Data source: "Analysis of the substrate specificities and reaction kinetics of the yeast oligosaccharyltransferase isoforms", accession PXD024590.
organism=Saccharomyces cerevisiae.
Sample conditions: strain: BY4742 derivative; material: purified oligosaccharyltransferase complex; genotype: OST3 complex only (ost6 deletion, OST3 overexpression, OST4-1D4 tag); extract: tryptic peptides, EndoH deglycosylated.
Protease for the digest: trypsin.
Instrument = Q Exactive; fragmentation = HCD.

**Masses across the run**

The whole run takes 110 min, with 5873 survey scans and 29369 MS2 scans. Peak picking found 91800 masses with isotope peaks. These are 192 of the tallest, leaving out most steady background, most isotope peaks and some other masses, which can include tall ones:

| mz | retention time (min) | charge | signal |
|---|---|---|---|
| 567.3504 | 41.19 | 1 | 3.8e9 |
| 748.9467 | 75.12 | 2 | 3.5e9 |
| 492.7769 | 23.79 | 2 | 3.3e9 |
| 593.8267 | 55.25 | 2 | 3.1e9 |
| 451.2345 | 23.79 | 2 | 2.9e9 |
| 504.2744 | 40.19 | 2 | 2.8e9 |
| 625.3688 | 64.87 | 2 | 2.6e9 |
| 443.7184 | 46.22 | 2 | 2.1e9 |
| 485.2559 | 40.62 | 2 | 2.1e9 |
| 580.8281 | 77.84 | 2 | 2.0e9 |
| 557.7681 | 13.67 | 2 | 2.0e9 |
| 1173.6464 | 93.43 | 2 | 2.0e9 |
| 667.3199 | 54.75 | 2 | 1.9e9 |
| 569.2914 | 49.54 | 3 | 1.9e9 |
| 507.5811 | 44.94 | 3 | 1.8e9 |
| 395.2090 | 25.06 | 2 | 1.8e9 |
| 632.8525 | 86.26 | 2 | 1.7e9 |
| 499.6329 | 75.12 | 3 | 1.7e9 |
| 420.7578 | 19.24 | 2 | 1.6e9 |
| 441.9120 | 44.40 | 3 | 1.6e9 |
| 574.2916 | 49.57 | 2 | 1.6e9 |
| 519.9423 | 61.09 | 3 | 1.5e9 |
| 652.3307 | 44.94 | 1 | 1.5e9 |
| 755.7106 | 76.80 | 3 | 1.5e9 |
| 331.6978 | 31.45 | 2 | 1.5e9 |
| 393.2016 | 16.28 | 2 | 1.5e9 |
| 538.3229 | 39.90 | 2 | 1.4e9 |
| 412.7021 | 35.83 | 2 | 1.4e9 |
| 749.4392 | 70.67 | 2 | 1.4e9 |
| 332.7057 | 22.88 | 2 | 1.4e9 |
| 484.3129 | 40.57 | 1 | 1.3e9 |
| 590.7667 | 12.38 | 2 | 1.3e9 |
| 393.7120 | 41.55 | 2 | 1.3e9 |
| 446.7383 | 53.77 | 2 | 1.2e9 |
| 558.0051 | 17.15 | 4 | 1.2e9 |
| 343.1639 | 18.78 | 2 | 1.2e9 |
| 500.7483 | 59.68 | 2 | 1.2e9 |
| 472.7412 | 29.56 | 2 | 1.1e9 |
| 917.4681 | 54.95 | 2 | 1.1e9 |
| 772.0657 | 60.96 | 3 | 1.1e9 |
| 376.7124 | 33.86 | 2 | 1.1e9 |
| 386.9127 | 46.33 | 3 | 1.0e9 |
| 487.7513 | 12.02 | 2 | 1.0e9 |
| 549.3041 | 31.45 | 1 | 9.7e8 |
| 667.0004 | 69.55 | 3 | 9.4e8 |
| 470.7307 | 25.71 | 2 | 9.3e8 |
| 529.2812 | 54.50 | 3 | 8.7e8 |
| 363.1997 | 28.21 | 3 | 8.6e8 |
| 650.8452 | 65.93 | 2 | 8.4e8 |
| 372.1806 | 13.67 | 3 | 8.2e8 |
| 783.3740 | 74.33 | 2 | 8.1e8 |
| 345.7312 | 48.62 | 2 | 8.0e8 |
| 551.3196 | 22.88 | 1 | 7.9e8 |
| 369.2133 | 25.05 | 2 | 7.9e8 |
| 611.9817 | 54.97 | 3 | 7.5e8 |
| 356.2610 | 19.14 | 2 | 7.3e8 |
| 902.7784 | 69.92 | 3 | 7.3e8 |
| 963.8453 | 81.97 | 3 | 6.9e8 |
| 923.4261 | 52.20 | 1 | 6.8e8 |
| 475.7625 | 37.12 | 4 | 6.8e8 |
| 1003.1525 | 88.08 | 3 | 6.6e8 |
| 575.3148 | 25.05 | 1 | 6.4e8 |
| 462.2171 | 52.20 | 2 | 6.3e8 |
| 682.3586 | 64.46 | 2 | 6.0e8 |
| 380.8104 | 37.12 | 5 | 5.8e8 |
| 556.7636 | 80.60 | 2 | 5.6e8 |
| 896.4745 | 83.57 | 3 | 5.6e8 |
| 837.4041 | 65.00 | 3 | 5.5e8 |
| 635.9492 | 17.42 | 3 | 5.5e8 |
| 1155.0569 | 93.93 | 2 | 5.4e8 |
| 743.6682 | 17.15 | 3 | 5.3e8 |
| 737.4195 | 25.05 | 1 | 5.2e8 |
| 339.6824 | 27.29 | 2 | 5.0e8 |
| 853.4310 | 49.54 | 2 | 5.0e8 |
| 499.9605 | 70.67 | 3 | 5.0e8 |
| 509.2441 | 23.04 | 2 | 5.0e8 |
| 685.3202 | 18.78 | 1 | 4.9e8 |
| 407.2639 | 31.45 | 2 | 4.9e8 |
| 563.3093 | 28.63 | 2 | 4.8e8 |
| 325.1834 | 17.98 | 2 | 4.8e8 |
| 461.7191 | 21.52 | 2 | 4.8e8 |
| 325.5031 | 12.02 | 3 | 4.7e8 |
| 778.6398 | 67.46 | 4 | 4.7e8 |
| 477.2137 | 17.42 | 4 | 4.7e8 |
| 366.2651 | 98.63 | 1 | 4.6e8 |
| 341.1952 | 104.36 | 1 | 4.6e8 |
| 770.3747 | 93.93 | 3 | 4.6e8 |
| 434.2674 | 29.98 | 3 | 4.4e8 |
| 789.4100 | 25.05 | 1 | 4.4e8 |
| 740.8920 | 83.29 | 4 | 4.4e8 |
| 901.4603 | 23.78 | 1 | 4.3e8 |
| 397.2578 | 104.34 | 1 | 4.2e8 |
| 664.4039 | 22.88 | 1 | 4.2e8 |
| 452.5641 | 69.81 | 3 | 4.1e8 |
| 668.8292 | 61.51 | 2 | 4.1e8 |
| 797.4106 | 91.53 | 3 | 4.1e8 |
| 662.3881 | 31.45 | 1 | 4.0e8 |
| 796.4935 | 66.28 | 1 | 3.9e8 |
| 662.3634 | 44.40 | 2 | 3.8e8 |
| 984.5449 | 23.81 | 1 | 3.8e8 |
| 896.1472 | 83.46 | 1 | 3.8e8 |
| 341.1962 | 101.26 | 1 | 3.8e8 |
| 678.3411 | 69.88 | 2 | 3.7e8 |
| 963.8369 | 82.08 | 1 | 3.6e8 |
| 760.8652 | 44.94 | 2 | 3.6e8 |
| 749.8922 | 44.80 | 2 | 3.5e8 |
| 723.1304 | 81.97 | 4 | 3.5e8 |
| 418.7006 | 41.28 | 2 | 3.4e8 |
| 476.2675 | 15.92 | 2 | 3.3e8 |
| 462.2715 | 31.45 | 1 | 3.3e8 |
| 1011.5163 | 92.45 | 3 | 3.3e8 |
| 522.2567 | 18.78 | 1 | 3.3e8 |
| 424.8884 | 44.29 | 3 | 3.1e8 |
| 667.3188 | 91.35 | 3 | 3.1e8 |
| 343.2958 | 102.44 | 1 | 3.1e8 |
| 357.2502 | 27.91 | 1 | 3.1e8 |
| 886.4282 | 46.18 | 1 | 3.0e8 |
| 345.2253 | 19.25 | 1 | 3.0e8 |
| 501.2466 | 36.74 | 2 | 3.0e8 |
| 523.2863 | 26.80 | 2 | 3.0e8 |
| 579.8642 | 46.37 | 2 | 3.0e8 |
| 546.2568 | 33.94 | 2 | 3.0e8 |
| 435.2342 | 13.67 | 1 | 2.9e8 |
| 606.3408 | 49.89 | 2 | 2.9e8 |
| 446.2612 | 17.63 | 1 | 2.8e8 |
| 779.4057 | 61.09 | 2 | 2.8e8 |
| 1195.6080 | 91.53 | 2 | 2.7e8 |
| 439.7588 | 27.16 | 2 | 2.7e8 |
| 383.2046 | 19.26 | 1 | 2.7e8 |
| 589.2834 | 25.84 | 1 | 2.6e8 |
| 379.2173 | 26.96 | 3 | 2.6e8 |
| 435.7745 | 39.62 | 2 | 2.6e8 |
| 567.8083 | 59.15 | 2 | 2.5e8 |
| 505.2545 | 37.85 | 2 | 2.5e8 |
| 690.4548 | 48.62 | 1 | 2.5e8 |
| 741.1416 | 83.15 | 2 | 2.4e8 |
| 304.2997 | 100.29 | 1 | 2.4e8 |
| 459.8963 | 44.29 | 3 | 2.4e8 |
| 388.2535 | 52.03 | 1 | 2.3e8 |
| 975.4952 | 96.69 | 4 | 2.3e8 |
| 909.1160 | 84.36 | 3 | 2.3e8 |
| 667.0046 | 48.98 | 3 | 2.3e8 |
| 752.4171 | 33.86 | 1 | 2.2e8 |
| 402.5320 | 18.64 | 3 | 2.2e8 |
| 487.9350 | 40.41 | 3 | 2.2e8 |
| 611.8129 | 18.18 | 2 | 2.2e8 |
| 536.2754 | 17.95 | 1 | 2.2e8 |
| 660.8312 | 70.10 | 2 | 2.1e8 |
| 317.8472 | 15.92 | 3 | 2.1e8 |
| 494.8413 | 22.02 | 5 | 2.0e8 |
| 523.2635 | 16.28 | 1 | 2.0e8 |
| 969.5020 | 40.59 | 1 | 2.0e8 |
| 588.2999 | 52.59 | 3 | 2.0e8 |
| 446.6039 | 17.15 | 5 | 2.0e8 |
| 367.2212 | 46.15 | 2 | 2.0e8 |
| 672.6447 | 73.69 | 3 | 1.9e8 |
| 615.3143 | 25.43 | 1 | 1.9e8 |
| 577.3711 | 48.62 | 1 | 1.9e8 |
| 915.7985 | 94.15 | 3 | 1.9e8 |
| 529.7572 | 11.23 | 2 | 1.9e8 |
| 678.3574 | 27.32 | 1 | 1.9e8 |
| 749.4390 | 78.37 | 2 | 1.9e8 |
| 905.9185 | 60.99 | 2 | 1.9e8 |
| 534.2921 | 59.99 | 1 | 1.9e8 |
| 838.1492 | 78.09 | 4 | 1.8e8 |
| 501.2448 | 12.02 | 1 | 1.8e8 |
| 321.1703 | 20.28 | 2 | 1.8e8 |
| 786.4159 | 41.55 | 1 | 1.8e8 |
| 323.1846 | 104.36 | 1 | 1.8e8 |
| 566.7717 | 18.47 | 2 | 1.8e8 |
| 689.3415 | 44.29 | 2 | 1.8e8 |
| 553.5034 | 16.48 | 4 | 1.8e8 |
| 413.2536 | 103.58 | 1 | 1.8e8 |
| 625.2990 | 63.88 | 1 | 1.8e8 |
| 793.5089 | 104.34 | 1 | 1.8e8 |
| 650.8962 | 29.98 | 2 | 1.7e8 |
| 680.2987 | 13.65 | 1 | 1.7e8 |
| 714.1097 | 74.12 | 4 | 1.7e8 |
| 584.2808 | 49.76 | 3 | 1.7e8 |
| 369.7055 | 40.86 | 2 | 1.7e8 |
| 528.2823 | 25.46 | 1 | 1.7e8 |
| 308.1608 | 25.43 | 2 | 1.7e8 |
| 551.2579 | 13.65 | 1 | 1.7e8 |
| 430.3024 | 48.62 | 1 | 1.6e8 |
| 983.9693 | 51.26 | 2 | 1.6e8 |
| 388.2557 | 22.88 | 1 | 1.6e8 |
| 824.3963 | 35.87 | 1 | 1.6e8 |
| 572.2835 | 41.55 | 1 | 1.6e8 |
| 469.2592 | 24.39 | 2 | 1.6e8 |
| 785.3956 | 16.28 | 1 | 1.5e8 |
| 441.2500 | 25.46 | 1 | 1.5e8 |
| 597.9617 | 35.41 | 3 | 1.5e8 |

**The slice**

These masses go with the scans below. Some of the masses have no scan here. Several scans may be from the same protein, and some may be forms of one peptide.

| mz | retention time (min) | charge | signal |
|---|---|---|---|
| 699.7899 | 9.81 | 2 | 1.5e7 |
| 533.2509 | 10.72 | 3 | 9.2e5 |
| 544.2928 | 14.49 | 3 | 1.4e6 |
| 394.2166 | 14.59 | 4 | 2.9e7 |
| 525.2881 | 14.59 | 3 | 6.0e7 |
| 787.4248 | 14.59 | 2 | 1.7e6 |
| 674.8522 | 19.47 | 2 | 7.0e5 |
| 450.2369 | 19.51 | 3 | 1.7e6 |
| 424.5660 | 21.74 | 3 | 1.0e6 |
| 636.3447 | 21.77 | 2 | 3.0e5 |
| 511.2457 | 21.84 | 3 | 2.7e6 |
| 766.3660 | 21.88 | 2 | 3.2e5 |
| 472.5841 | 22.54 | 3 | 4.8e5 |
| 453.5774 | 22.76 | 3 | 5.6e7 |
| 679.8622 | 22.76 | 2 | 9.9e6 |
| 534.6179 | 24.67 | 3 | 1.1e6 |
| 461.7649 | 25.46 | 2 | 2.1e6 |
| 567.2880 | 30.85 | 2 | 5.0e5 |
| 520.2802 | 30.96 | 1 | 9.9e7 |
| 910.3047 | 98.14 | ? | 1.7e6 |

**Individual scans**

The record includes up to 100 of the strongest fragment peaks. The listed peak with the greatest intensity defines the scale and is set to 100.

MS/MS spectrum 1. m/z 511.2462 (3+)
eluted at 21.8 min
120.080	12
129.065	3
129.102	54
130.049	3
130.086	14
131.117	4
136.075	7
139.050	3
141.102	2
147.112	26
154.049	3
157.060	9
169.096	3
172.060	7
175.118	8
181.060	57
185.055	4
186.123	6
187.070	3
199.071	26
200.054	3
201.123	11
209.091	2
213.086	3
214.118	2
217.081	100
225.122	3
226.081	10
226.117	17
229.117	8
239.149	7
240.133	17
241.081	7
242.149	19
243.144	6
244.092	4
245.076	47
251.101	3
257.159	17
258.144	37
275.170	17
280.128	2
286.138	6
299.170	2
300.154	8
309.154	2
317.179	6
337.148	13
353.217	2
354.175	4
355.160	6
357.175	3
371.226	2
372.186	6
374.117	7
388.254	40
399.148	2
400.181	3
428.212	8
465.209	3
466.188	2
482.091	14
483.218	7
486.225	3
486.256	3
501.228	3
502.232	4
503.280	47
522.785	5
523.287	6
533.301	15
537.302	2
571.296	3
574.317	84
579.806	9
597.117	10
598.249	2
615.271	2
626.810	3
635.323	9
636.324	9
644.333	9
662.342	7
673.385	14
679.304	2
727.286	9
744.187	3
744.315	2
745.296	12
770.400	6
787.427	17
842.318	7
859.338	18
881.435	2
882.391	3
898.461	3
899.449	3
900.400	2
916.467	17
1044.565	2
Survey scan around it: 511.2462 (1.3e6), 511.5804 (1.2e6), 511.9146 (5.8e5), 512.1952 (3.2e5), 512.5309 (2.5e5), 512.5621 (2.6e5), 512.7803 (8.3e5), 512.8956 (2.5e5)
Marked peaks: 147.11 = y1 | 275.17 = y2 | 388.25 = y3 | 503.28 = y4 | 574.32 = y5 | 673.39 = y6 | 787.43 = y7 | 916.47 = y8 | 1044.57 = y9 | 522.79 = y9^2 | 579.81 = y10^2 | 644.33 = y11^2 | 245.08 = b2 | 374.12 = b3 | 745.30 = b6 | 859.34 = b7 | 129.10 = y1-H2O | 130.09 = y1-NH3 | 257.16 = y2-H2O | 258.14 = y2-NH3 | 371.23 = y3-NH3 | 486.26 = y4-NH3 | 770.40 = y7-NH3 | 898.46 = y8-H2O | 899.45 = y8-NH3 | 571.30 = y10-NH3^2 | 635.32 = y11-H2O^2 | 598.25 = b5-H2O | 727.29 = b6-H2O | 842.32 = b7-NH3 | 217.08 = a2 | 186.12 = int(NV-CO) | 187.07 = int(AD) | 201.12 = int(DL-CO) | 214.12 = int(NV) | 226.08 = int(EN-H2O) | 229.12 = int(DL) | 242.15 = int(LQ) | 243.14 = int(NK) | 244.09 = int(EN) | 286.14 = int(VAD) | 300.15 = int(ADL) | 354.18 = int(ENK-H2O) | 357.18 = int(DLQ) | 372.19 = int(ENK) | 400.18 = int(NVAD) | 428.21 = int(ADLQ) | 486.23 = int(NKEN) | 501.23 = int(EENK) | 523.29 = y9^2 13C
Candidate: DEENKENVADLQK
Match confidence: 0.99

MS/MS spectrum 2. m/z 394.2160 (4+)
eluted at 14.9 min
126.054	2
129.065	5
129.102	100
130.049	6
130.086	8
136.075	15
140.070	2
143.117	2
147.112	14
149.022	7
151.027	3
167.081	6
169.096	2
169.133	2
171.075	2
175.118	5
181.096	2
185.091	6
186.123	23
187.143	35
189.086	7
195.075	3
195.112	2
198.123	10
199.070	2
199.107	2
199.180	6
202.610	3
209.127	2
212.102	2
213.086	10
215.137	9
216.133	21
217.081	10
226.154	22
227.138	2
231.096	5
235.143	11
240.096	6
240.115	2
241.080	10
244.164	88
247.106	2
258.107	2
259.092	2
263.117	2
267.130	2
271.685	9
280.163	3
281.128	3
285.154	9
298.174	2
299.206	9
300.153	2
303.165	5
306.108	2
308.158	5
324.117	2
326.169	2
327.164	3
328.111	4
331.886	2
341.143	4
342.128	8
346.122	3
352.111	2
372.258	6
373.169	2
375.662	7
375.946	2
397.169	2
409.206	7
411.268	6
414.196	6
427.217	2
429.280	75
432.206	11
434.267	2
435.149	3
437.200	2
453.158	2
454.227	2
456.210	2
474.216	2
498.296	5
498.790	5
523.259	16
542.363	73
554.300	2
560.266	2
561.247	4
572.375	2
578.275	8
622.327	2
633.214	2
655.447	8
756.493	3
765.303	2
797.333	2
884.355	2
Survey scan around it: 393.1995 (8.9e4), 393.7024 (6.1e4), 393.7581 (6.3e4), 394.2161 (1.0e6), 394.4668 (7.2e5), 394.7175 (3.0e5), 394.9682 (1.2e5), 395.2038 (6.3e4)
Marked peaks: 147.11 = y1 | 244.16 = y2 | 372.26 = y3 | 429.28 = y4 | 542.36 = y5 | 271.69 = y5^2 | 655.45 = y6 | 756.49 = y7 | 216.13 = b2 | 303.17 = b3 | 432.21 = b4 | 561.25 = b5 | 281.13 = b5^2 | 129.10 = y1-H2O | 130.09 = y1-NH3 | 226.15 = y2-H2O | 227.14 = y2-NH3 | 411.27 = y4-H2O | 434.27 = y8-H2O^2 | 498.30 = y9-H2O^2 | 498.79 = y9-NH3^2 | 198.12 = b2-H2O | 199.11 = b2-NH3 | 285.15 = b3-H2O | 414.20 = b4-H2O | 186.12 = int(GK) | 187.14 = int(TI-CO) | 189.09 = int(SE-CO) | 199.07 = int(SE-H2O) | 213.09 = int(ET-H2O) | 215.14 = int(TI) | 217.08 = int(SE) | 231.10 = int(ET) | 240.10 = int(EQ-H2O) | 241.08 = int(EE-H2O) | 258.11 = int(EQ) | 259.09 = int(EE) | 299.21 = int(LGK) | 328.11 = int(SEE-H2O) | 346.12 = int(SEE) | 474.22 = int(KSEE)
Candidate: SKSEEQETILGKPK
Match confidence: 0.99

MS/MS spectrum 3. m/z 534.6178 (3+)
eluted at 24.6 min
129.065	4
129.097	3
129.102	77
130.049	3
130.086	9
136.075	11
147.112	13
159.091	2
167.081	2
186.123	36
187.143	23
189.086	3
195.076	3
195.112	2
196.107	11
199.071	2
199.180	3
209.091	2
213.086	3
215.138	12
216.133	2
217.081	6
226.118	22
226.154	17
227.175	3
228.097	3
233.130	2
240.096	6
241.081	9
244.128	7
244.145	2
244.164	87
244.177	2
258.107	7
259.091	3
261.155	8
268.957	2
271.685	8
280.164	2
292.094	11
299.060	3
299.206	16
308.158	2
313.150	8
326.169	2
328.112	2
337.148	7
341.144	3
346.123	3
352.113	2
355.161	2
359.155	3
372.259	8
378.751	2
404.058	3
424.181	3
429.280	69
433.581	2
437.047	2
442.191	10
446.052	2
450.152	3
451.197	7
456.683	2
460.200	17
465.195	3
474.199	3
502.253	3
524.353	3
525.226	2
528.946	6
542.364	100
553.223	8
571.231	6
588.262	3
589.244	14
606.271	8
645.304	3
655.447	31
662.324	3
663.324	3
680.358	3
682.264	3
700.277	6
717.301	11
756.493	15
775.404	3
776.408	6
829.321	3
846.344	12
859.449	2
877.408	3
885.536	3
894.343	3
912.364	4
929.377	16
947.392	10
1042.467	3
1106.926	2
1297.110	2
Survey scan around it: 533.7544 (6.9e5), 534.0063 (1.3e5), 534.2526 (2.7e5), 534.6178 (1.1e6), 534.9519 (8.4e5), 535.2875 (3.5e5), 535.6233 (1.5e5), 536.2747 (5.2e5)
Relative to scan 2, the neutral mass is about 28.00 Da heavier. Recurring here: that scan's y1, y2, y3, y4, y5, y5^2, y6 and y7. Moved by the same mass: scan 2's b2 to 244.13, b4 to 460.20, b5 to 589.24.
Marked peaks: 147.11 = y1 | 244.16 = y2 | 372.26 = y3 | 429.28 = y4 | 542.36 = y5 | 271.69 = y5^2 | 655.45 = y6 | 756.49 = y7 | 378.75 = y7^2 | 885.54 = y8 | 244.13 = b2 | 460.20 = b4 | 589.24 = b5 | 717.30 = b6 | 359.16 = b6^2 | 846.34 = b7 | 947.39 = b8 | 474.20 = b8^2 | 129.10 = y1-H2O | 130.09 = y1-NH3 | 226.15 = y2-H2O | 226.12 = b2-H2O | 313.15 = b3-H2O | 442.19 = b4-H2O | 571.23 = b5-H2O | 700.28 = b6-NH3 | 829.32 = b7-NH3 | 929.38 = b8-H2O | 465.20 = b8-H2O^2 | 1042.47 = b9-H2O | 216.13 = a2 | 186.12 = int(GK) | 187.14 = int(TI-CO) | 189.09 = int(SE-CO) | 199.07 = int(SE-H2O) | 199.18 = int(IL-CO) | 215.14 = int(TI) | 217.08 = int(SE) | 227.18 = int(IL) | 240.10 = int(EQ-H2O) | 241.08 = int(EE-H2O) | 258.11 = int(EQ) | 259.09 = int(EE) | 299.21 = int(LGK) | 328.11 = int(SEE-H2O) | 346.12 = int(SEE)
Candidate: (fo)-SKSEEQETILGKPK
Match confidence: 0.90

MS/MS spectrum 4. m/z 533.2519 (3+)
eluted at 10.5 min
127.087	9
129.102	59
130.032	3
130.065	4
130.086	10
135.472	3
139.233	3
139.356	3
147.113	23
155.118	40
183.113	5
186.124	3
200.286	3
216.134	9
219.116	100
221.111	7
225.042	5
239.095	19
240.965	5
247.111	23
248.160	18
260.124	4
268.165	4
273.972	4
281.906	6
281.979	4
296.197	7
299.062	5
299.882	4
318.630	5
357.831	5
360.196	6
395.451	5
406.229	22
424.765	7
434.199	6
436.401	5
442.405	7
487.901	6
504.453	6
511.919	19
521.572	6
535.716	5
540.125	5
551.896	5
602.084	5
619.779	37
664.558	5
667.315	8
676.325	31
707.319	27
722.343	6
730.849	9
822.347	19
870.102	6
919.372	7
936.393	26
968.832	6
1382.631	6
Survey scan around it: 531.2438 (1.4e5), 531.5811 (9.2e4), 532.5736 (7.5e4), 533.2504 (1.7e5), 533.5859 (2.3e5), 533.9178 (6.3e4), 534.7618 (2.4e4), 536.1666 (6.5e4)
Marked peaks: 147.11 = y1 | 248.16 = y2 | 406.23 = y4 | 707.32 = y7 | 822.35 = y8 | 936.39 = y9 | 619.78 = y12^2 | 676.33 = y13^2 | 247.11 = b2 | 360.20 = b3 | 129.10 = y1-H2O | 130.09 = y1-NH3 | 919.37 = y9-NH3 | 667.32 = y13-H2O^2 | 183.11 = b2-CH4SO | 296.20 = b3-CH4SO | 219.12 = a2 | 511.92 = precursor-CH4SO^3 | 216.13 = int(SK) | 260.12 = int(SAT)
Candidate: M(ox)VLSSKNDGEDSATK
Match confidence: 0.99

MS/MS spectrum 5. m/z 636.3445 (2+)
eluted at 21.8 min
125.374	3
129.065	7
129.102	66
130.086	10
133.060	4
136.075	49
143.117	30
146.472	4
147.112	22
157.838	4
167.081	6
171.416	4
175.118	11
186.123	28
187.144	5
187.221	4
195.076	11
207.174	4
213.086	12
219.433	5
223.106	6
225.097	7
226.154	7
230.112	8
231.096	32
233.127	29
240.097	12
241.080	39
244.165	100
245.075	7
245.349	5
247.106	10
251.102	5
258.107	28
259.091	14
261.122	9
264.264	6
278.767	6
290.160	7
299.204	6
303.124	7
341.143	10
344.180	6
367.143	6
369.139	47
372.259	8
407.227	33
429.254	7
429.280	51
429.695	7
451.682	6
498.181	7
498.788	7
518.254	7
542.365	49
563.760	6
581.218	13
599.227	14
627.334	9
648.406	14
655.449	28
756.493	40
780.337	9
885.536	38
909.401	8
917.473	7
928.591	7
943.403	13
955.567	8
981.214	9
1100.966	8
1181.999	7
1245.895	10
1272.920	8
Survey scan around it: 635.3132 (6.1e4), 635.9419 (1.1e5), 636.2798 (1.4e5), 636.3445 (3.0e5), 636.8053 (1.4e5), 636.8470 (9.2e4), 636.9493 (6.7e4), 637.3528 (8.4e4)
Relative to scan 2, this peptide measures about 302.16 Da lighter. Shared peaks include that scan's y1, y2, y3, y4, y5, y6 and y7. Moved by the same mass: that scan's b5 to 259.09 (b2 here).
Marked peaks: 147.11 = y1 | 244.17 = y2 | 372.26 = y3 | 429.28 = y4 | 542.37 = y5 | 655.45 = y6 | 756.49 = y7 | 885.54 = y8 | 259.09 = b2 | 129.10 = y1-H2O | 130.09 = y1-NH3 | 226.15 = y2-H2O | 498.79 = y9-NH3^2 | 241.08 = b2-H2O | 369.14 = b3-H2O | 498.18 = b4-H2O | 599.23 = b5-H2O | 231.10 = a2 | 627.33 = precursor-H2O^2 | 186.12 = int(GK) | 230.11 = int(EQ-CO) | 240.10 = int(EQ-H2O) | 258.11 = int(EQ) | 299.20 = int(LGK) | 344.18 = int(ETI)
Candidate: EEQETILGKPK
Match confidence: 0.99

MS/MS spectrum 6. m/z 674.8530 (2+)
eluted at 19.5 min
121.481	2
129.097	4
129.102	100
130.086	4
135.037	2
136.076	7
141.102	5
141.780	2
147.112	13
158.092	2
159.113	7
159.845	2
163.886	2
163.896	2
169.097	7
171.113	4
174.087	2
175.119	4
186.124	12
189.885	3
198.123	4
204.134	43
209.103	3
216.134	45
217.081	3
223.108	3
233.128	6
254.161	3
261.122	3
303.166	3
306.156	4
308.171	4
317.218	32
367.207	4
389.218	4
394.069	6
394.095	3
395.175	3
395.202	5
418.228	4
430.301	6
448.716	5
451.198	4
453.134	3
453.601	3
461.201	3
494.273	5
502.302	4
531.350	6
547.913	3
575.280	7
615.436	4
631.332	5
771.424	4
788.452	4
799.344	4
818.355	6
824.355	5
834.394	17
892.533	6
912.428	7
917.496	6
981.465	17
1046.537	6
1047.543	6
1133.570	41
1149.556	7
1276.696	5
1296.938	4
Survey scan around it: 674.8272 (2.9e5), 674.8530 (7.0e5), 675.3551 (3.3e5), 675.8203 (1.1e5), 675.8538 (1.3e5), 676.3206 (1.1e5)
Compared with scan 2, this peptide measures about 225.14 Da lighter. Shared peaks include scan 2's b2, b3 and y1. Moved by the same mass: scan 2's y4 to 204.13 (y2 here), y5 to 317.22 (y3 here), y6 to 430.30 (y4 here), y7 to 531.35 (y5 here).
Marked peaks: 147.11 = y1 | 204.13 = y2 | 317.22 = y3 | 430.30 = y4 | 531.35 = y5 | 788.45 = y7 | 917.50 = y8 | 1046.54 = y9 | 1133.57 = y10 | 631.33 = y11^2 | 216.13 = b2 | 303.17 = b3 | 818.36 = b7 | 129.10 = y1-H2O | 130.09 = y1-NH3 | 186.12 = y2-H2O | 771.42 = y7-NH3 | 198.12 = b2-H2O | 451.20 = b8-H2O^2 | 171.11 = int(LG) | 217.08 = int(SE) | 1047.54 = y9 13C
Candidate: SKSEEQETILGK
Match confidence: 0.99

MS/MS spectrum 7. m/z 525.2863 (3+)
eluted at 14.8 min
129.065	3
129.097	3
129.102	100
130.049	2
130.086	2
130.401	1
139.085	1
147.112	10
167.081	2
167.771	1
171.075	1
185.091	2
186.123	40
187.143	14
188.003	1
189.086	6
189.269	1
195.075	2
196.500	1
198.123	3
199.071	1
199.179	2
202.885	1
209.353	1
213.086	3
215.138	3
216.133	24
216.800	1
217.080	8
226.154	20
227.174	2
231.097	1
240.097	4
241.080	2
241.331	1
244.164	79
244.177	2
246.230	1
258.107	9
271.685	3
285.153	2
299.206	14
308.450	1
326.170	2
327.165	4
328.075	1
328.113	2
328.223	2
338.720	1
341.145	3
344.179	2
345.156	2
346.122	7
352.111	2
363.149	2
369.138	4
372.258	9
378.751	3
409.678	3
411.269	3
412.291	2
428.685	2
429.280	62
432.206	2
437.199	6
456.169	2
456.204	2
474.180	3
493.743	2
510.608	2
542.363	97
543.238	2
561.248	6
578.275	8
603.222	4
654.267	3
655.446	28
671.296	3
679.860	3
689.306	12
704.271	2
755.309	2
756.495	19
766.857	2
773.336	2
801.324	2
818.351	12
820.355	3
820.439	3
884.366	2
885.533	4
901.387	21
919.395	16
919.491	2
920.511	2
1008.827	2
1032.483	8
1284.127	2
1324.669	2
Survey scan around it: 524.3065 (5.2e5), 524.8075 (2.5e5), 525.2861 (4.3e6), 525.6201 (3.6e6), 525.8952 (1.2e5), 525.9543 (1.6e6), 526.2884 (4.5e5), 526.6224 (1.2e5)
Same neutral mass as scan 2, in a different charge state and at about the same time. Recurring here: that scan's y1, y2, y3, y4, y5, y5^2, y6 and y7.
Marked peaks: 147.11 = y1 | 244.16 = y2 | 372.26 = y3 | 429.28 = y4 | 542.36 = y5 | 271.69 = y5^2 | 655.45 = y6 | 328.22 = y6^2 | 756.50 = y7 | 378.75 = y7^2 | 885.53 = y8 | 679.86 = y12^2 | 216.13 = b2 | 432.21 = b4 | 561.25 = b5 | 689.31 = b6 | 345.16 = b6^2 | 818.35 = b7 | 409.68 = b7^2 | 919.40 = b8 | 1032.48 = b9 | 129.10 = y1-H2O | 130.09 = y1-NH3 | 226.15 = y2-H2O | 411.27 = y4-H2O | 198.12 = b2-H2O | 285.15 = b3-H2O | 543.24 = b5-H2O | 671.30 = b6-H2O | 801.32 = b7-NH3 | 901.39 = b8-H2O | 186.12 = int(GK) | 187.14 = int(TI-CO) | 189.09 = int(SE-CO) | 199.07 = int(SE-H2O) | 199.18 = int(IL-CO) | 213.09 = int(ET-H2O) | 215.14 = int(TI) | 217.08 = int(SE) | 227.17 = int(IL) | 231.10 = int(ET) | 240.10 = int(EQ-H2O) | 258.11 = int(EQ) | 299.21 = int(LGK) | 326.17 = int(ETI-H2O) | 328.11 = int(SEE-H2O) | 344.18 = int(ETI) | 346.12 = int(SEE) | 412.29 = int(ILGK) | 474.18 = int(SEEQ)
Candidate: SKSEEQETILGKPK
Match confidence: 0.99

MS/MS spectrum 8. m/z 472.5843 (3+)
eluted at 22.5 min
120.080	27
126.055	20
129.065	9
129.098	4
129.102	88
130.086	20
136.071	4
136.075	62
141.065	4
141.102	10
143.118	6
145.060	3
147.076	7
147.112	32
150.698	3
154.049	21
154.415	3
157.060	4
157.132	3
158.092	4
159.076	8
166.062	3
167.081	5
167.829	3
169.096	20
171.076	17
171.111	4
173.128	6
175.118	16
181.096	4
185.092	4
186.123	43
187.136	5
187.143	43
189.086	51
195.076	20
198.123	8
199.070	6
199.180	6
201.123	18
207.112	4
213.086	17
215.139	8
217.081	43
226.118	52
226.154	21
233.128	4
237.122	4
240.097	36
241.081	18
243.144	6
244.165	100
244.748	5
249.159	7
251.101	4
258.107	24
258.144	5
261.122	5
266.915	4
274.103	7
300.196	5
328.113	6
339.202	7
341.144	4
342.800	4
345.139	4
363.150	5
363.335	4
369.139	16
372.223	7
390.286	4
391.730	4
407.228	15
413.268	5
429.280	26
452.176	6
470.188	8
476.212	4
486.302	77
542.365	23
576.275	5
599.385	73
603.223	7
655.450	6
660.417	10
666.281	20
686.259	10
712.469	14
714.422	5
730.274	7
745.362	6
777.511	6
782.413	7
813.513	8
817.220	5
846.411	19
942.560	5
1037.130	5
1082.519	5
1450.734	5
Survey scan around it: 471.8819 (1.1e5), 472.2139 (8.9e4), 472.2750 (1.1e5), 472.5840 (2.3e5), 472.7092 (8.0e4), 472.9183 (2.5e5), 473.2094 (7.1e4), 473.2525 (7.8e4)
Marked peaks: 147.11 = y1 | 244.17 = y2 | 429.28 = y3 | 486.30 = y4 | 599.39 = y5 | 300.20 = y5^2 | 712.47 = y6 | 813.51 = y7 | 942.56 = y8 | 217.08 = b2 | 603.22 = b5 | 129.10 = y1-H2O | 130.09 = y1-NH3 | 226.15 = y2-H2O | 199.07 = b2-H2O | 328.11 = b3-H2O | 686.26 = b6-H2O | 189.09 = a2
Candidate: SEEQETILGK(cam)PK
Match confidence: 0.90

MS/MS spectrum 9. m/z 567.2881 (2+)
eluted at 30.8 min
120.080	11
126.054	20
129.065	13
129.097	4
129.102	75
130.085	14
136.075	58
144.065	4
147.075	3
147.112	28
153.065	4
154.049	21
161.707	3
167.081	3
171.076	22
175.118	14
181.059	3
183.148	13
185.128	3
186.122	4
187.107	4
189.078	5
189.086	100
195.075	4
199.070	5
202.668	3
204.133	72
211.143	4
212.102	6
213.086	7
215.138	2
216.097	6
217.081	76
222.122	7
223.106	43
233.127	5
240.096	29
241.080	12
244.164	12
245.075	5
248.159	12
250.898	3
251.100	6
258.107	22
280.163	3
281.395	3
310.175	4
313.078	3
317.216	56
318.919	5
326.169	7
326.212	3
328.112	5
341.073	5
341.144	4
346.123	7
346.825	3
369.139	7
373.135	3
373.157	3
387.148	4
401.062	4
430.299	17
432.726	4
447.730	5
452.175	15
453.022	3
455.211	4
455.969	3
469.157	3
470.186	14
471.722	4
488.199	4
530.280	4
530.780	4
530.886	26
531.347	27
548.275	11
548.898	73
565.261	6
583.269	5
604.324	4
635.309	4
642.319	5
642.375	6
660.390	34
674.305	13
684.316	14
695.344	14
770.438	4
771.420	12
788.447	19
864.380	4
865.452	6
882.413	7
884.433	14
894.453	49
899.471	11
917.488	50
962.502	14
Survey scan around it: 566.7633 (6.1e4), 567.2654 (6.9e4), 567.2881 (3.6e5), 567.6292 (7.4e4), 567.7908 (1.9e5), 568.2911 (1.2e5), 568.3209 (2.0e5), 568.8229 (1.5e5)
Compared with scan 6, the neutral mass is about 215.13 Da lighter. Recurring here: scan 6's y1, y2, y3, y4, y5, y7 and y8.
Marked peaks: 147.11 = y1 | 204.13 = y2 | 317.22 = y3 | 430.30 = y4 | 531.35 = y5 | 660.39 = y6 | 788.45 = y7 | 917.49 = y8 | 217.08 = b2 | 346.12 = b3 | 129.10 = y1-H2O | 130.09 = y1-NH3 | 186.12 = y2-H2O | 187.11 = y2-NH3 | 642.38 = y6-H2O | 770.44 = y7-H2O | 771.42 = y7-NH3 | 899.47 = y8-H2O | 199.07 = b2-H2O | 328.11 = b3-H2O | 189.09 = a2 | 369.14 = int(EEQ-H2O) | 387.15 = int(EEQ) | 488.20 = int(EQET)
Candidate: SEEQETILGK
Match confidence: 0.99

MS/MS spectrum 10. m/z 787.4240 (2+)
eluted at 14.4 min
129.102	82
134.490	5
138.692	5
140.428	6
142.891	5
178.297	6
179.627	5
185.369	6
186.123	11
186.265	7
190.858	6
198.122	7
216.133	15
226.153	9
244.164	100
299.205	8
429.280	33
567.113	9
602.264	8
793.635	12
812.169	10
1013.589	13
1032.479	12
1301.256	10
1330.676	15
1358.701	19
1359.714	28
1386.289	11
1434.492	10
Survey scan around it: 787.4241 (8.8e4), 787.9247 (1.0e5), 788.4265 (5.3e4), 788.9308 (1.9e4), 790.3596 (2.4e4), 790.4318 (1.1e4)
Same neutral mass as scan 2, in a different charge state and at about the same time. Shared peaks include scan 2's b2, y2 and y4.
Marked peaks: 244.16 = y2 | 429.28 = y4 | 1013.59 = y9 | 1358.70 = y12 | 216.13 = b2 | 1032.48 = b9 | 1330.68 = b12 | 129.10 = y1-H2O | 226.15 = y2-H2O | 198.12 = b2-H2O | 186.12 = int(GK) | 299.21 = int(LGK) | 1359.71 = y12 13C
Candidate: SKSEEQETILGKPK
Match confidence: 0.90

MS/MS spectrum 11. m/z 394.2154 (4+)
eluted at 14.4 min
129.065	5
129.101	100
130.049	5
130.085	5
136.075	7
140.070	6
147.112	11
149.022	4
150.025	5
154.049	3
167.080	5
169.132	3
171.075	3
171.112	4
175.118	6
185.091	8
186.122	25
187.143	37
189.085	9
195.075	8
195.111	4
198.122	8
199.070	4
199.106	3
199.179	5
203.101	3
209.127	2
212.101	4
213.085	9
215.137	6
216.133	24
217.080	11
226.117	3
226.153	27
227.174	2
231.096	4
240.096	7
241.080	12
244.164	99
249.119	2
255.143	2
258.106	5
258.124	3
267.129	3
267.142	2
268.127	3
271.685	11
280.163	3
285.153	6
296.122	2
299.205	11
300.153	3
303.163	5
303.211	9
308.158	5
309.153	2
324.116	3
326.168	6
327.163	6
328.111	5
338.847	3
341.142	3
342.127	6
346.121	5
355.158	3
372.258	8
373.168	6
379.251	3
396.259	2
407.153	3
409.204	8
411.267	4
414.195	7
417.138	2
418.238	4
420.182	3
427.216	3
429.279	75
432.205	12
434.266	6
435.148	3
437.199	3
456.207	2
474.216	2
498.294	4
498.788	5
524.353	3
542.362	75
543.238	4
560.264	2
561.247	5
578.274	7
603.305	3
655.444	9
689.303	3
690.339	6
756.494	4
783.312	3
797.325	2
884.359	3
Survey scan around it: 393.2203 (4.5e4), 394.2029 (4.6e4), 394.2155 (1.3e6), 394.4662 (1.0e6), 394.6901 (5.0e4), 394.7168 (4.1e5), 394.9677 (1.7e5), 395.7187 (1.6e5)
Same neutral mass as scan 10, at another charge and at about the same time. Recurring here: that scan's b2, y2 and y4.
Marked peaks: 147.11 = y1 | 244.16 = y2 | 372.26 = y3 | 429.28 = y4 | 542.36 = y5 | 271.69 = y5^2 | 655.44 = y6 | 756.49 = y7 | 216.13 = b2 | 303.16 = b3 | 432.21 = b4 | 561.25 = b5 | 689.30 = b6 | 129.10 = y1-H2O | 130.09 = y1-NH3 | 226.15 = y2-H2O | 411.27 = y4-H2O | 434.27 = y8-H2O^2 | 498.29 = y9-H2O^2 | 498.79 = y9-NH3^2 | 198.12 = b2-H2O | 199.11 = b2-NH3 | 285.15 = b3-H2O | 414.20 = b4-H2O | 543.24 = b5-H2O | 171.11 = int(LG) | 186.12 = int(GK) | 187.14 = int(TI-CO) | 189.09 = int(SE-CO) | 199.07 = int(SE-H2O) | 199.18 = int(IL-CO) | 203.10 = int(ET-CO) | 213.09 = int(ET-H2O) | 215.14 = int(TI) | 217.08 = int(SE) | 227.17 = int(IL) | 231.10 = int(ET) | 240.10 = int(EQ-H2O) | 258.11 = int(EQ) | 299.21 = int(LGK) | 328.11 = int(SEE-H2O) | 346.12 = int(SEE) | 396.26 = int(LGKP) | 474.22 = int(KSEE)
Candidate: SKSEEQETILGKPK
Match confidence: 0.99

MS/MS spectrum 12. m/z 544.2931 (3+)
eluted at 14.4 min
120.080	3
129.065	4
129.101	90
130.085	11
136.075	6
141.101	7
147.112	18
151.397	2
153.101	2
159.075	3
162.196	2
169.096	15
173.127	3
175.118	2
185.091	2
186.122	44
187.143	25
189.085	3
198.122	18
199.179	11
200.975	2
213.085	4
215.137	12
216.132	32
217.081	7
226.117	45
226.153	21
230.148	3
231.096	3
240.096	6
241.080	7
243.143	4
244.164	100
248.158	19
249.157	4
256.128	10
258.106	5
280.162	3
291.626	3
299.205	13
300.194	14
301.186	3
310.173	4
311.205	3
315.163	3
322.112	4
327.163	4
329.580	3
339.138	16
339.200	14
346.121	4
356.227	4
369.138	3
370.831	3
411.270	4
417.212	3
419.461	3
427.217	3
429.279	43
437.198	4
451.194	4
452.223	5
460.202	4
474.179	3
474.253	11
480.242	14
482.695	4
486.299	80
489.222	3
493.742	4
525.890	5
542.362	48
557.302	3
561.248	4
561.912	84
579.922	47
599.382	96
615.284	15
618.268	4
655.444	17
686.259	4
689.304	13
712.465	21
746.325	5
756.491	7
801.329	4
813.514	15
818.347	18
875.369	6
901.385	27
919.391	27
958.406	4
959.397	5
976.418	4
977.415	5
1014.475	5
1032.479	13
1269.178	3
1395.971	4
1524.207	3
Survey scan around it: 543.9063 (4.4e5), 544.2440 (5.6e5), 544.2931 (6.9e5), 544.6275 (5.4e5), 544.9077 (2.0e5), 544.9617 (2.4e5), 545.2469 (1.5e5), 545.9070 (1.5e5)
Relative to scan 7, the neutral mass is about 57.02 Da heavier. Shared peaks include scan 7's b2, b5, b6, b7, b8, b9, y1 and y2. Moved by the same mass, divided by the ion's charge: scan 7's y3 to 429.28, y4 to 486.30, y5 to 599.38, y5^2 to 300.19, y6 to 712.47.
Marked peaks: 147.11 = y1 | 244.16 = y2 | 429.28 = y3 | 486.30 = y4 | 599.38 = y5 | 300.19 = y5^2 | 712.47 = y6 | 813.51 = y7 | 216.13 = b2 | 561.25 = b5 | 689.30 = b6 | 818.35 = b7 | 919.39 = b8 | 460.20 = b8^2 | 1032.48 = b9 | 129.10 = y1-H2O | 130.09 = y1-NH3 | 226.15 = y2-H2O | 411.27 = y3-H2O | 198.12 = b2-H2O | 901.39 = b8-H2O | 451.19 = b8-H2O^2 | 1014.48 = b9-H2O | 187.14 = int(TI-CO) | 189.09 = int(SE-CO) | 213.09 = int(ET-H2O) | 215.14 = int(TI) | 217.08 = int(SE) | 231.10 = int(ET) | 240.10 = int(EQ-H2O) | 243.14 = int(GK(cam)) | 258.11 = int(EQ) | 346.12 = int(SEE) | 356.23 = int(LGK(cam)) | 474.18 = int(SEEQ)
Candidate: SKSEEQETILGK(cam)PK
Match confidence: 0.75

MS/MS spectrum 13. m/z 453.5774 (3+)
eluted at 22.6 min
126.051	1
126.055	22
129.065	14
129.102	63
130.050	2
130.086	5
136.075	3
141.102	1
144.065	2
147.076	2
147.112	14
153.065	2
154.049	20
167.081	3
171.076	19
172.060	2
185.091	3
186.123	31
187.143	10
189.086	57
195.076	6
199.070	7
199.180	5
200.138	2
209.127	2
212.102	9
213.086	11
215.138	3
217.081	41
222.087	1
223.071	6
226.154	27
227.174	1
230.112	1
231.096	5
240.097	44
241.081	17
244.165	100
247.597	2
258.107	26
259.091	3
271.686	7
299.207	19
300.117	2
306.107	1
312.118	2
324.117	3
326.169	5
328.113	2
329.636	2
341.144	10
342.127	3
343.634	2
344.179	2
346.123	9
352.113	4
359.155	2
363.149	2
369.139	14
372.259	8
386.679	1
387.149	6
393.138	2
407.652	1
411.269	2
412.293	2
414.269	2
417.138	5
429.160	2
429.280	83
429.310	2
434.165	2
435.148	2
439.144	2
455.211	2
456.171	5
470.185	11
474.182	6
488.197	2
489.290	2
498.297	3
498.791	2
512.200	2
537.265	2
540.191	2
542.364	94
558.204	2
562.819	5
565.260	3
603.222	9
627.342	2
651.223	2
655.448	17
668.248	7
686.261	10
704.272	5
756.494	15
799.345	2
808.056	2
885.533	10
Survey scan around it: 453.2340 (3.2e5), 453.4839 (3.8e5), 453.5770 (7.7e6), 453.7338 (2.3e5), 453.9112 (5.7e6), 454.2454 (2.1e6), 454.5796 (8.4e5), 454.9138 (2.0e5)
Against scan 8, this peptide measures about 57.02 Da lighter. The peaks in common include that scan's b2, b5, y1 and y2. Shifted by that mass, divided by the ion's charge: that scan's y3 to 372.26, y4 to 429.28, y5 to 542.36, y5^2 to 271.69, y6 to 655.45.
Marked peaks: 147.11 = y1 | 244.17 = y2 | 372.26 = y3 | 429.28 = y4 | 542.36 = y5 | 271.69 = y5^2 | 655.45 = y6 | 756.49 = y7 | 885.53 = y8 | 217.08 = b2 | 346.12 = b3 | 474.18 = b4 | 603.22 = b5 | 704.27 = b6 | 129.10 = y1-H2O | 130.09 = y1-NH3 | 226.15 = y2-H2O | 411.27 = y4-H2O | 498.30 = y9-H2O^2 | 498.79 = y9-NH3^2 | 562.82 = y10-H2O^2 | 627.34 = y11-H2O^2 | 199.07 = b2-H2O | 328.11 = b3-H2O | 456.17 = b4-H2O | 686.26 = b6-H2O | 799.35 = b7-H2O | 189.09 = a2 | 186.12 = int(GK) | 187.14 = int(TI-CO) | 199.18 = int(IL-CO) | 213.09 = int(ET-H2O) | 215.14 = int(TI) | 227.17 = int(IL) | 230.11 = int(EQ-CO) | 231.10 = int(ET) | 240.10 = int(EQ-H2O) | 241.08 = int(EE-H2O) | 258.11 = int(EQ) | 259.09 = int(EE) | 299.21 = int(LGK) | 326.17 = int(ETI-H2O) | 341.14 = int(QET-H2O) | 344.18 = int(ETI) | 359.16 = int(QET) | 369.14 = int(EEQ-H2O) | 387.15 = int(EEQ) | 412.29 = int(ILGK) | 488.20 = int(EQET)
Candidate: SEEQETILGKPK
Match confidence: 0.99

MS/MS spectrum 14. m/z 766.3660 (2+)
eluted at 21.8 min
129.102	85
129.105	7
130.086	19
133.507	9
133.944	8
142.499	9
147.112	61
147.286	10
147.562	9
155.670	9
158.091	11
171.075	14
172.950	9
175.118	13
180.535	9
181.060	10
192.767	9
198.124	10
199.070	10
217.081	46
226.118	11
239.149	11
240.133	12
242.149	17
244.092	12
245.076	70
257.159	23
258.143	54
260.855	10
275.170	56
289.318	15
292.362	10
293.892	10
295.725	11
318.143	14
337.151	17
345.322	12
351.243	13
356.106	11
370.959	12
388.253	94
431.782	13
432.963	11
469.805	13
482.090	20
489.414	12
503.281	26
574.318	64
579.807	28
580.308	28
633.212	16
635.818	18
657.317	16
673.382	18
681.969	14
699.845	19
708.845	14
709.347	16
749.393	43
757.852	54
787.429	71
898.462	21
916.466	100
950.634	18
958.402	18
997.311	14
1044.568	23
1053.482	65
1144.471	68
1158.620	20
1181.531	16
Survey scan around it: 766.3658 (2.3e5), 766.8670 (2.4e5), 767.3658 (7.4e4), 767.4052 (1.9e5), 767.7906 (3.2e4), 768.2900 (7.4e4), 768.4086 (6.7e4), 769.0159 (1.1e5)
The same neutral mass as scan 1, at another charge and at about the same time. Shared peaks include that scan's y3, y4, y5, y6, y7, y8, y9 and y10^2.
Marked peaks: 147.11 = y1 | 275.17 = y2 | 388.25 = y3 | 503.28 = y4 | 574.32 = y5 | 673.38 = y6 | 787.43 = y7 | 916.47 = y8 | 1044.57 = y9 | 1158.62 = y10 | 579.81 = y10^2 | 708.85 = y12^2 | 245.08 = b2 | 958.40 = b8 | 1144.47 = b10 | 129.10 = y1-H2O | 130.09 = y1-NH3 | 257.16 = y2-H2O | 258.14 = y2-NH3 | 898.46 = y8-H2O | 635.82 = y11-NH3^2 | 699.85 = y12-H2O^2 | 356.11 = b3-H2O | 217.08 = a2 | 757.85 = precursor-NH3^2 | 242.15 = int(LQ) | 244.09 = int(EN) | 580.31 = y10^2 13C | 709.35 = y12^2 13C
Candidate: DEENKENVADLQK
Match confidence: 0.99

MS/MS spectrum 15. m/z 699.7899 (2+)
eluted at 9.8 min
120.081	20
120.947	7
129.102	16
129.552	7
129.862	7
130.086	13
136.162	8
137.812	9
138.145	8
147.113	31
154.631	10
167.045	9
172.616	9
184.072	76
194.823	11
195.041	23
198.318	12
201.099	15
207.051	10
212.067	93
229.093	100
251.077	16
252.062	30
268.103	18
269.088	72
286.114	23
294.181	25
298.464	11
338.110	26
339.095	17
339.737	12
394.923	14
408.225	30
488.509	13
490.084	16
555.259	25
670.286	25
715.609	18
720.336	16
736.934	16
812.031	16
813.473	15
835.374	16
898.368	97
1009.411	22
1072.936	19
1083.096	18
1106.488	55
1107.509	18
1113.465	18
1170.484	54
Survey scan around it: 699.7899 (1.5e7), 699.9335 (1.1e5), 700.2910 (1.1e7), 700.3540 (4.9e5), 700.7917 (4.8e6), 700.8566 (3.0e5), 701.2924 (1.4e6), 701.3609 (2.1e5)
Marked peaks: 147.11 = y1 | 294.18 = y2 | 408.23 = y3 | 555.26 = y4 | 670.29 = y5 | 898.37 = y7 | 1113.47 = y9 | 1170.48 = y10 | 229.09 = b2 | 286.11 = b3 | 129.10 = y1-H2O | 130.09 = y1-NH3 | 720.34 = y6-CH4SO | 1009.41 = y8-NH3 | 1106.49 = y10-CH4SO | 212.07 = b2-NH3 | 268.10 = b3-H2O | 269.09 = b3-NH3 | 201.10 = a2 | 120.08 = F immonium
Candidate: NNGSQNNDM(ox)NFK
Match confidence: 0.99

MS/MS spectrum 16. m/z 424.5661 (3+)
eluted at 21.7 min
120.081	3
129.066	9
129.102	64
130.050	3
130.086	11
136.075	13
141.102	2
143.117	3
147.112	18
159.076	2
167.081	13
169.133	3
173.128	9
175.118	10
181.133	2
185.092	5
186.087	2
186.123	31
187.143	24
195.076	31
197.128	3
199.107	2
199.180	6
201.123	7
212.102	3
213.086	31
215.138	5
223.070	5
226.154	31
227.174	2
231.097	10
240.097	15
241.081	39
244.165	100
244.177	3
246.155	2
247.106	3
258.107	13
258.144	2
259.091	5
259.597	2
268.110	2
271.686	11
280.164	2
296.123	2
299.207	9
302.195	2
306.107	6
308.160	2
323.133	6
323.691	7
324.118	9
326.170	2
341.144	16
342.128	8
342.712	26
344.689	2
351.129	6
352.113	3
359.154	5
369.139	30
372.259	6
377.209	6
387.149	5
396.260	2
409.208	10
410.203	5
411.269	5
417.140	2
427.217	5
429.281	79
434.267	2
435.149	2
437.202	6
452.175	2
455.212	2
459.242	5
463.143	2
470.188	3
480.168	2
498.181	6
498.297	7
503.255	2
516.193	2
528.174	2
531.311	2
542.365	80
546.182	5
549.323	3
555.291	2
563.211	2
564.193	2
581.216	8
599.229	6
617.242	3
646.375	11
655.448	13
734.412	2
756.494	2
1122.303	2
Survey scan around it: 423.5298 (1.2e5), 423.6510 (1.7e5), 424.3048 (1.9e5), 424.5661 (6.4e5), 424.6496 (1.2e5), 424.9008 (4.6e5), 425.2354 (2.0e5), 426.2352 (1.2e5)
The same neutral mass as scan 5, in a different charge state and at about the same time. Recurring here: that scan's b2, y1, y2, y3, y4, y5, y6 and y7.
Marked peaks: 147.11 = y1 | 244.17 = y2 | 372.26 = y3 | 429.28 = y4 | 542.37 = y5 | 271.69 = y5^2 | 655.45 = y6 | 756.49 = y7 | 259.09 = b2 | 387.15 = b3 | 516.19 = b4 | 617.24 = b5 | 129.10 = y1-H2O | 130.09 = y1-NH3 | 226.15 = y2-H2O | 411.27 = y4-H2O | 434.27 = y8-H2O^2 | 498.30 = y9-H2O^2 | 241.08 = b2-H2O | 369.14 = b3-H2O | 498.18 = b4-H2O | 599.23 = b5-H2O | 231.10 = a2 | 359.15 = a3 | 186.12 = int(GK) | 187.14 = int(TI-CO) | 197.13 = int(TI-H2O) | 199.18 = int(IL-CO) | 215.14 = int(TI) | 227.17 = int(IL) | 240.10 = int(EQ-H2O) | 258.11 = int(EQ) | 299.21 = int(LGK) | 396.26 = int(LGKP)
Candidate: EEQETILGKPK
Match confidence: 0.99

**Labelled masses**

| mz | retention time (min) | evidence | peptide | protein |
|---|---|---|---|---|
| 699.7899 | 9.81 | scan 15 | NNGSQNNDM(ox)NFK | NUP116 |
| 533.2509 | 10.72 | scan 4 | M(ox)VLSSKNDGEDSATK | NUP116 |
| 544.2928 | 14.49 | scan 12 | SKSEEQETILGK(cam)PK (uncertain) | NUP116, if the peptide is right |
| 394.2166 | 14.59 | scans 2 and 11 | SKSEEQETILGKPK | NUP116 |
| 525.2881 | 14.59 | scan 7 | SKSEEQETILGKPK | NUP116 |
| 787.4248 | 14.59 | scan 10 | SKSEEQETILGKPK | NUP116 |
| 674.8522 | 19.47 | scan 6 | SKSEEQETILGK | NUP116 |
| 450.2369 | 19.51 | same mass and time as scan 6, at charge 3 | SKSEEQETILGK | NUP116 |
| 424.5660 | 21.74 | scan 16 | EEQETILGKPK | NUP116 |
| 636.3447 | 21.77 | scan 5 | EEQETILGKPK | NUP116 |
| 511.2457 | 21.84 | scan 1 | DEENKENVADLQK | NUP116 |
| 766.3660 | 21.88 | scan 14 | DEENKENVADLQK | NUP116 |
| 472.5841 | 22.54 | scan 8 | SEEQETILGK(cam)PK | NUP116 |
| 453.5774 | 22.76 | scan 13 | SEEQETILGKPK | NUP116 |
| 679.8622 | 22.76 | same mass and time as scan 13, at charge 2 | SEEQETILGKPK | NUP116 |
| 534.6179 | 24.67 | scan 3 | (fo)-SKSEEQETILGKPK | NUP116 |
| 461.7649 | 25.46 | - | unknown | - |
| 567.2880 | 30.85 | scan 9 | SEEQETILGK | NUP116 |
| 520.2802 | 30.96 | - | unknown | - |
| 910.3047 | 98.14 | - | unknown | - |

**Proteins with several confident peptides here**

- Scans 1, 2, 3, 4, 5, 6, 7, 8, 9, 10, 11, 13, 14, 15 and 16: 8 peptides of Nucleoporin NUP116/NSP116 (NUP116, Q02630). These scans cover residues 872-897, 910-924 and 931-943 of its 1113 residues. Scan 12 may belong here too.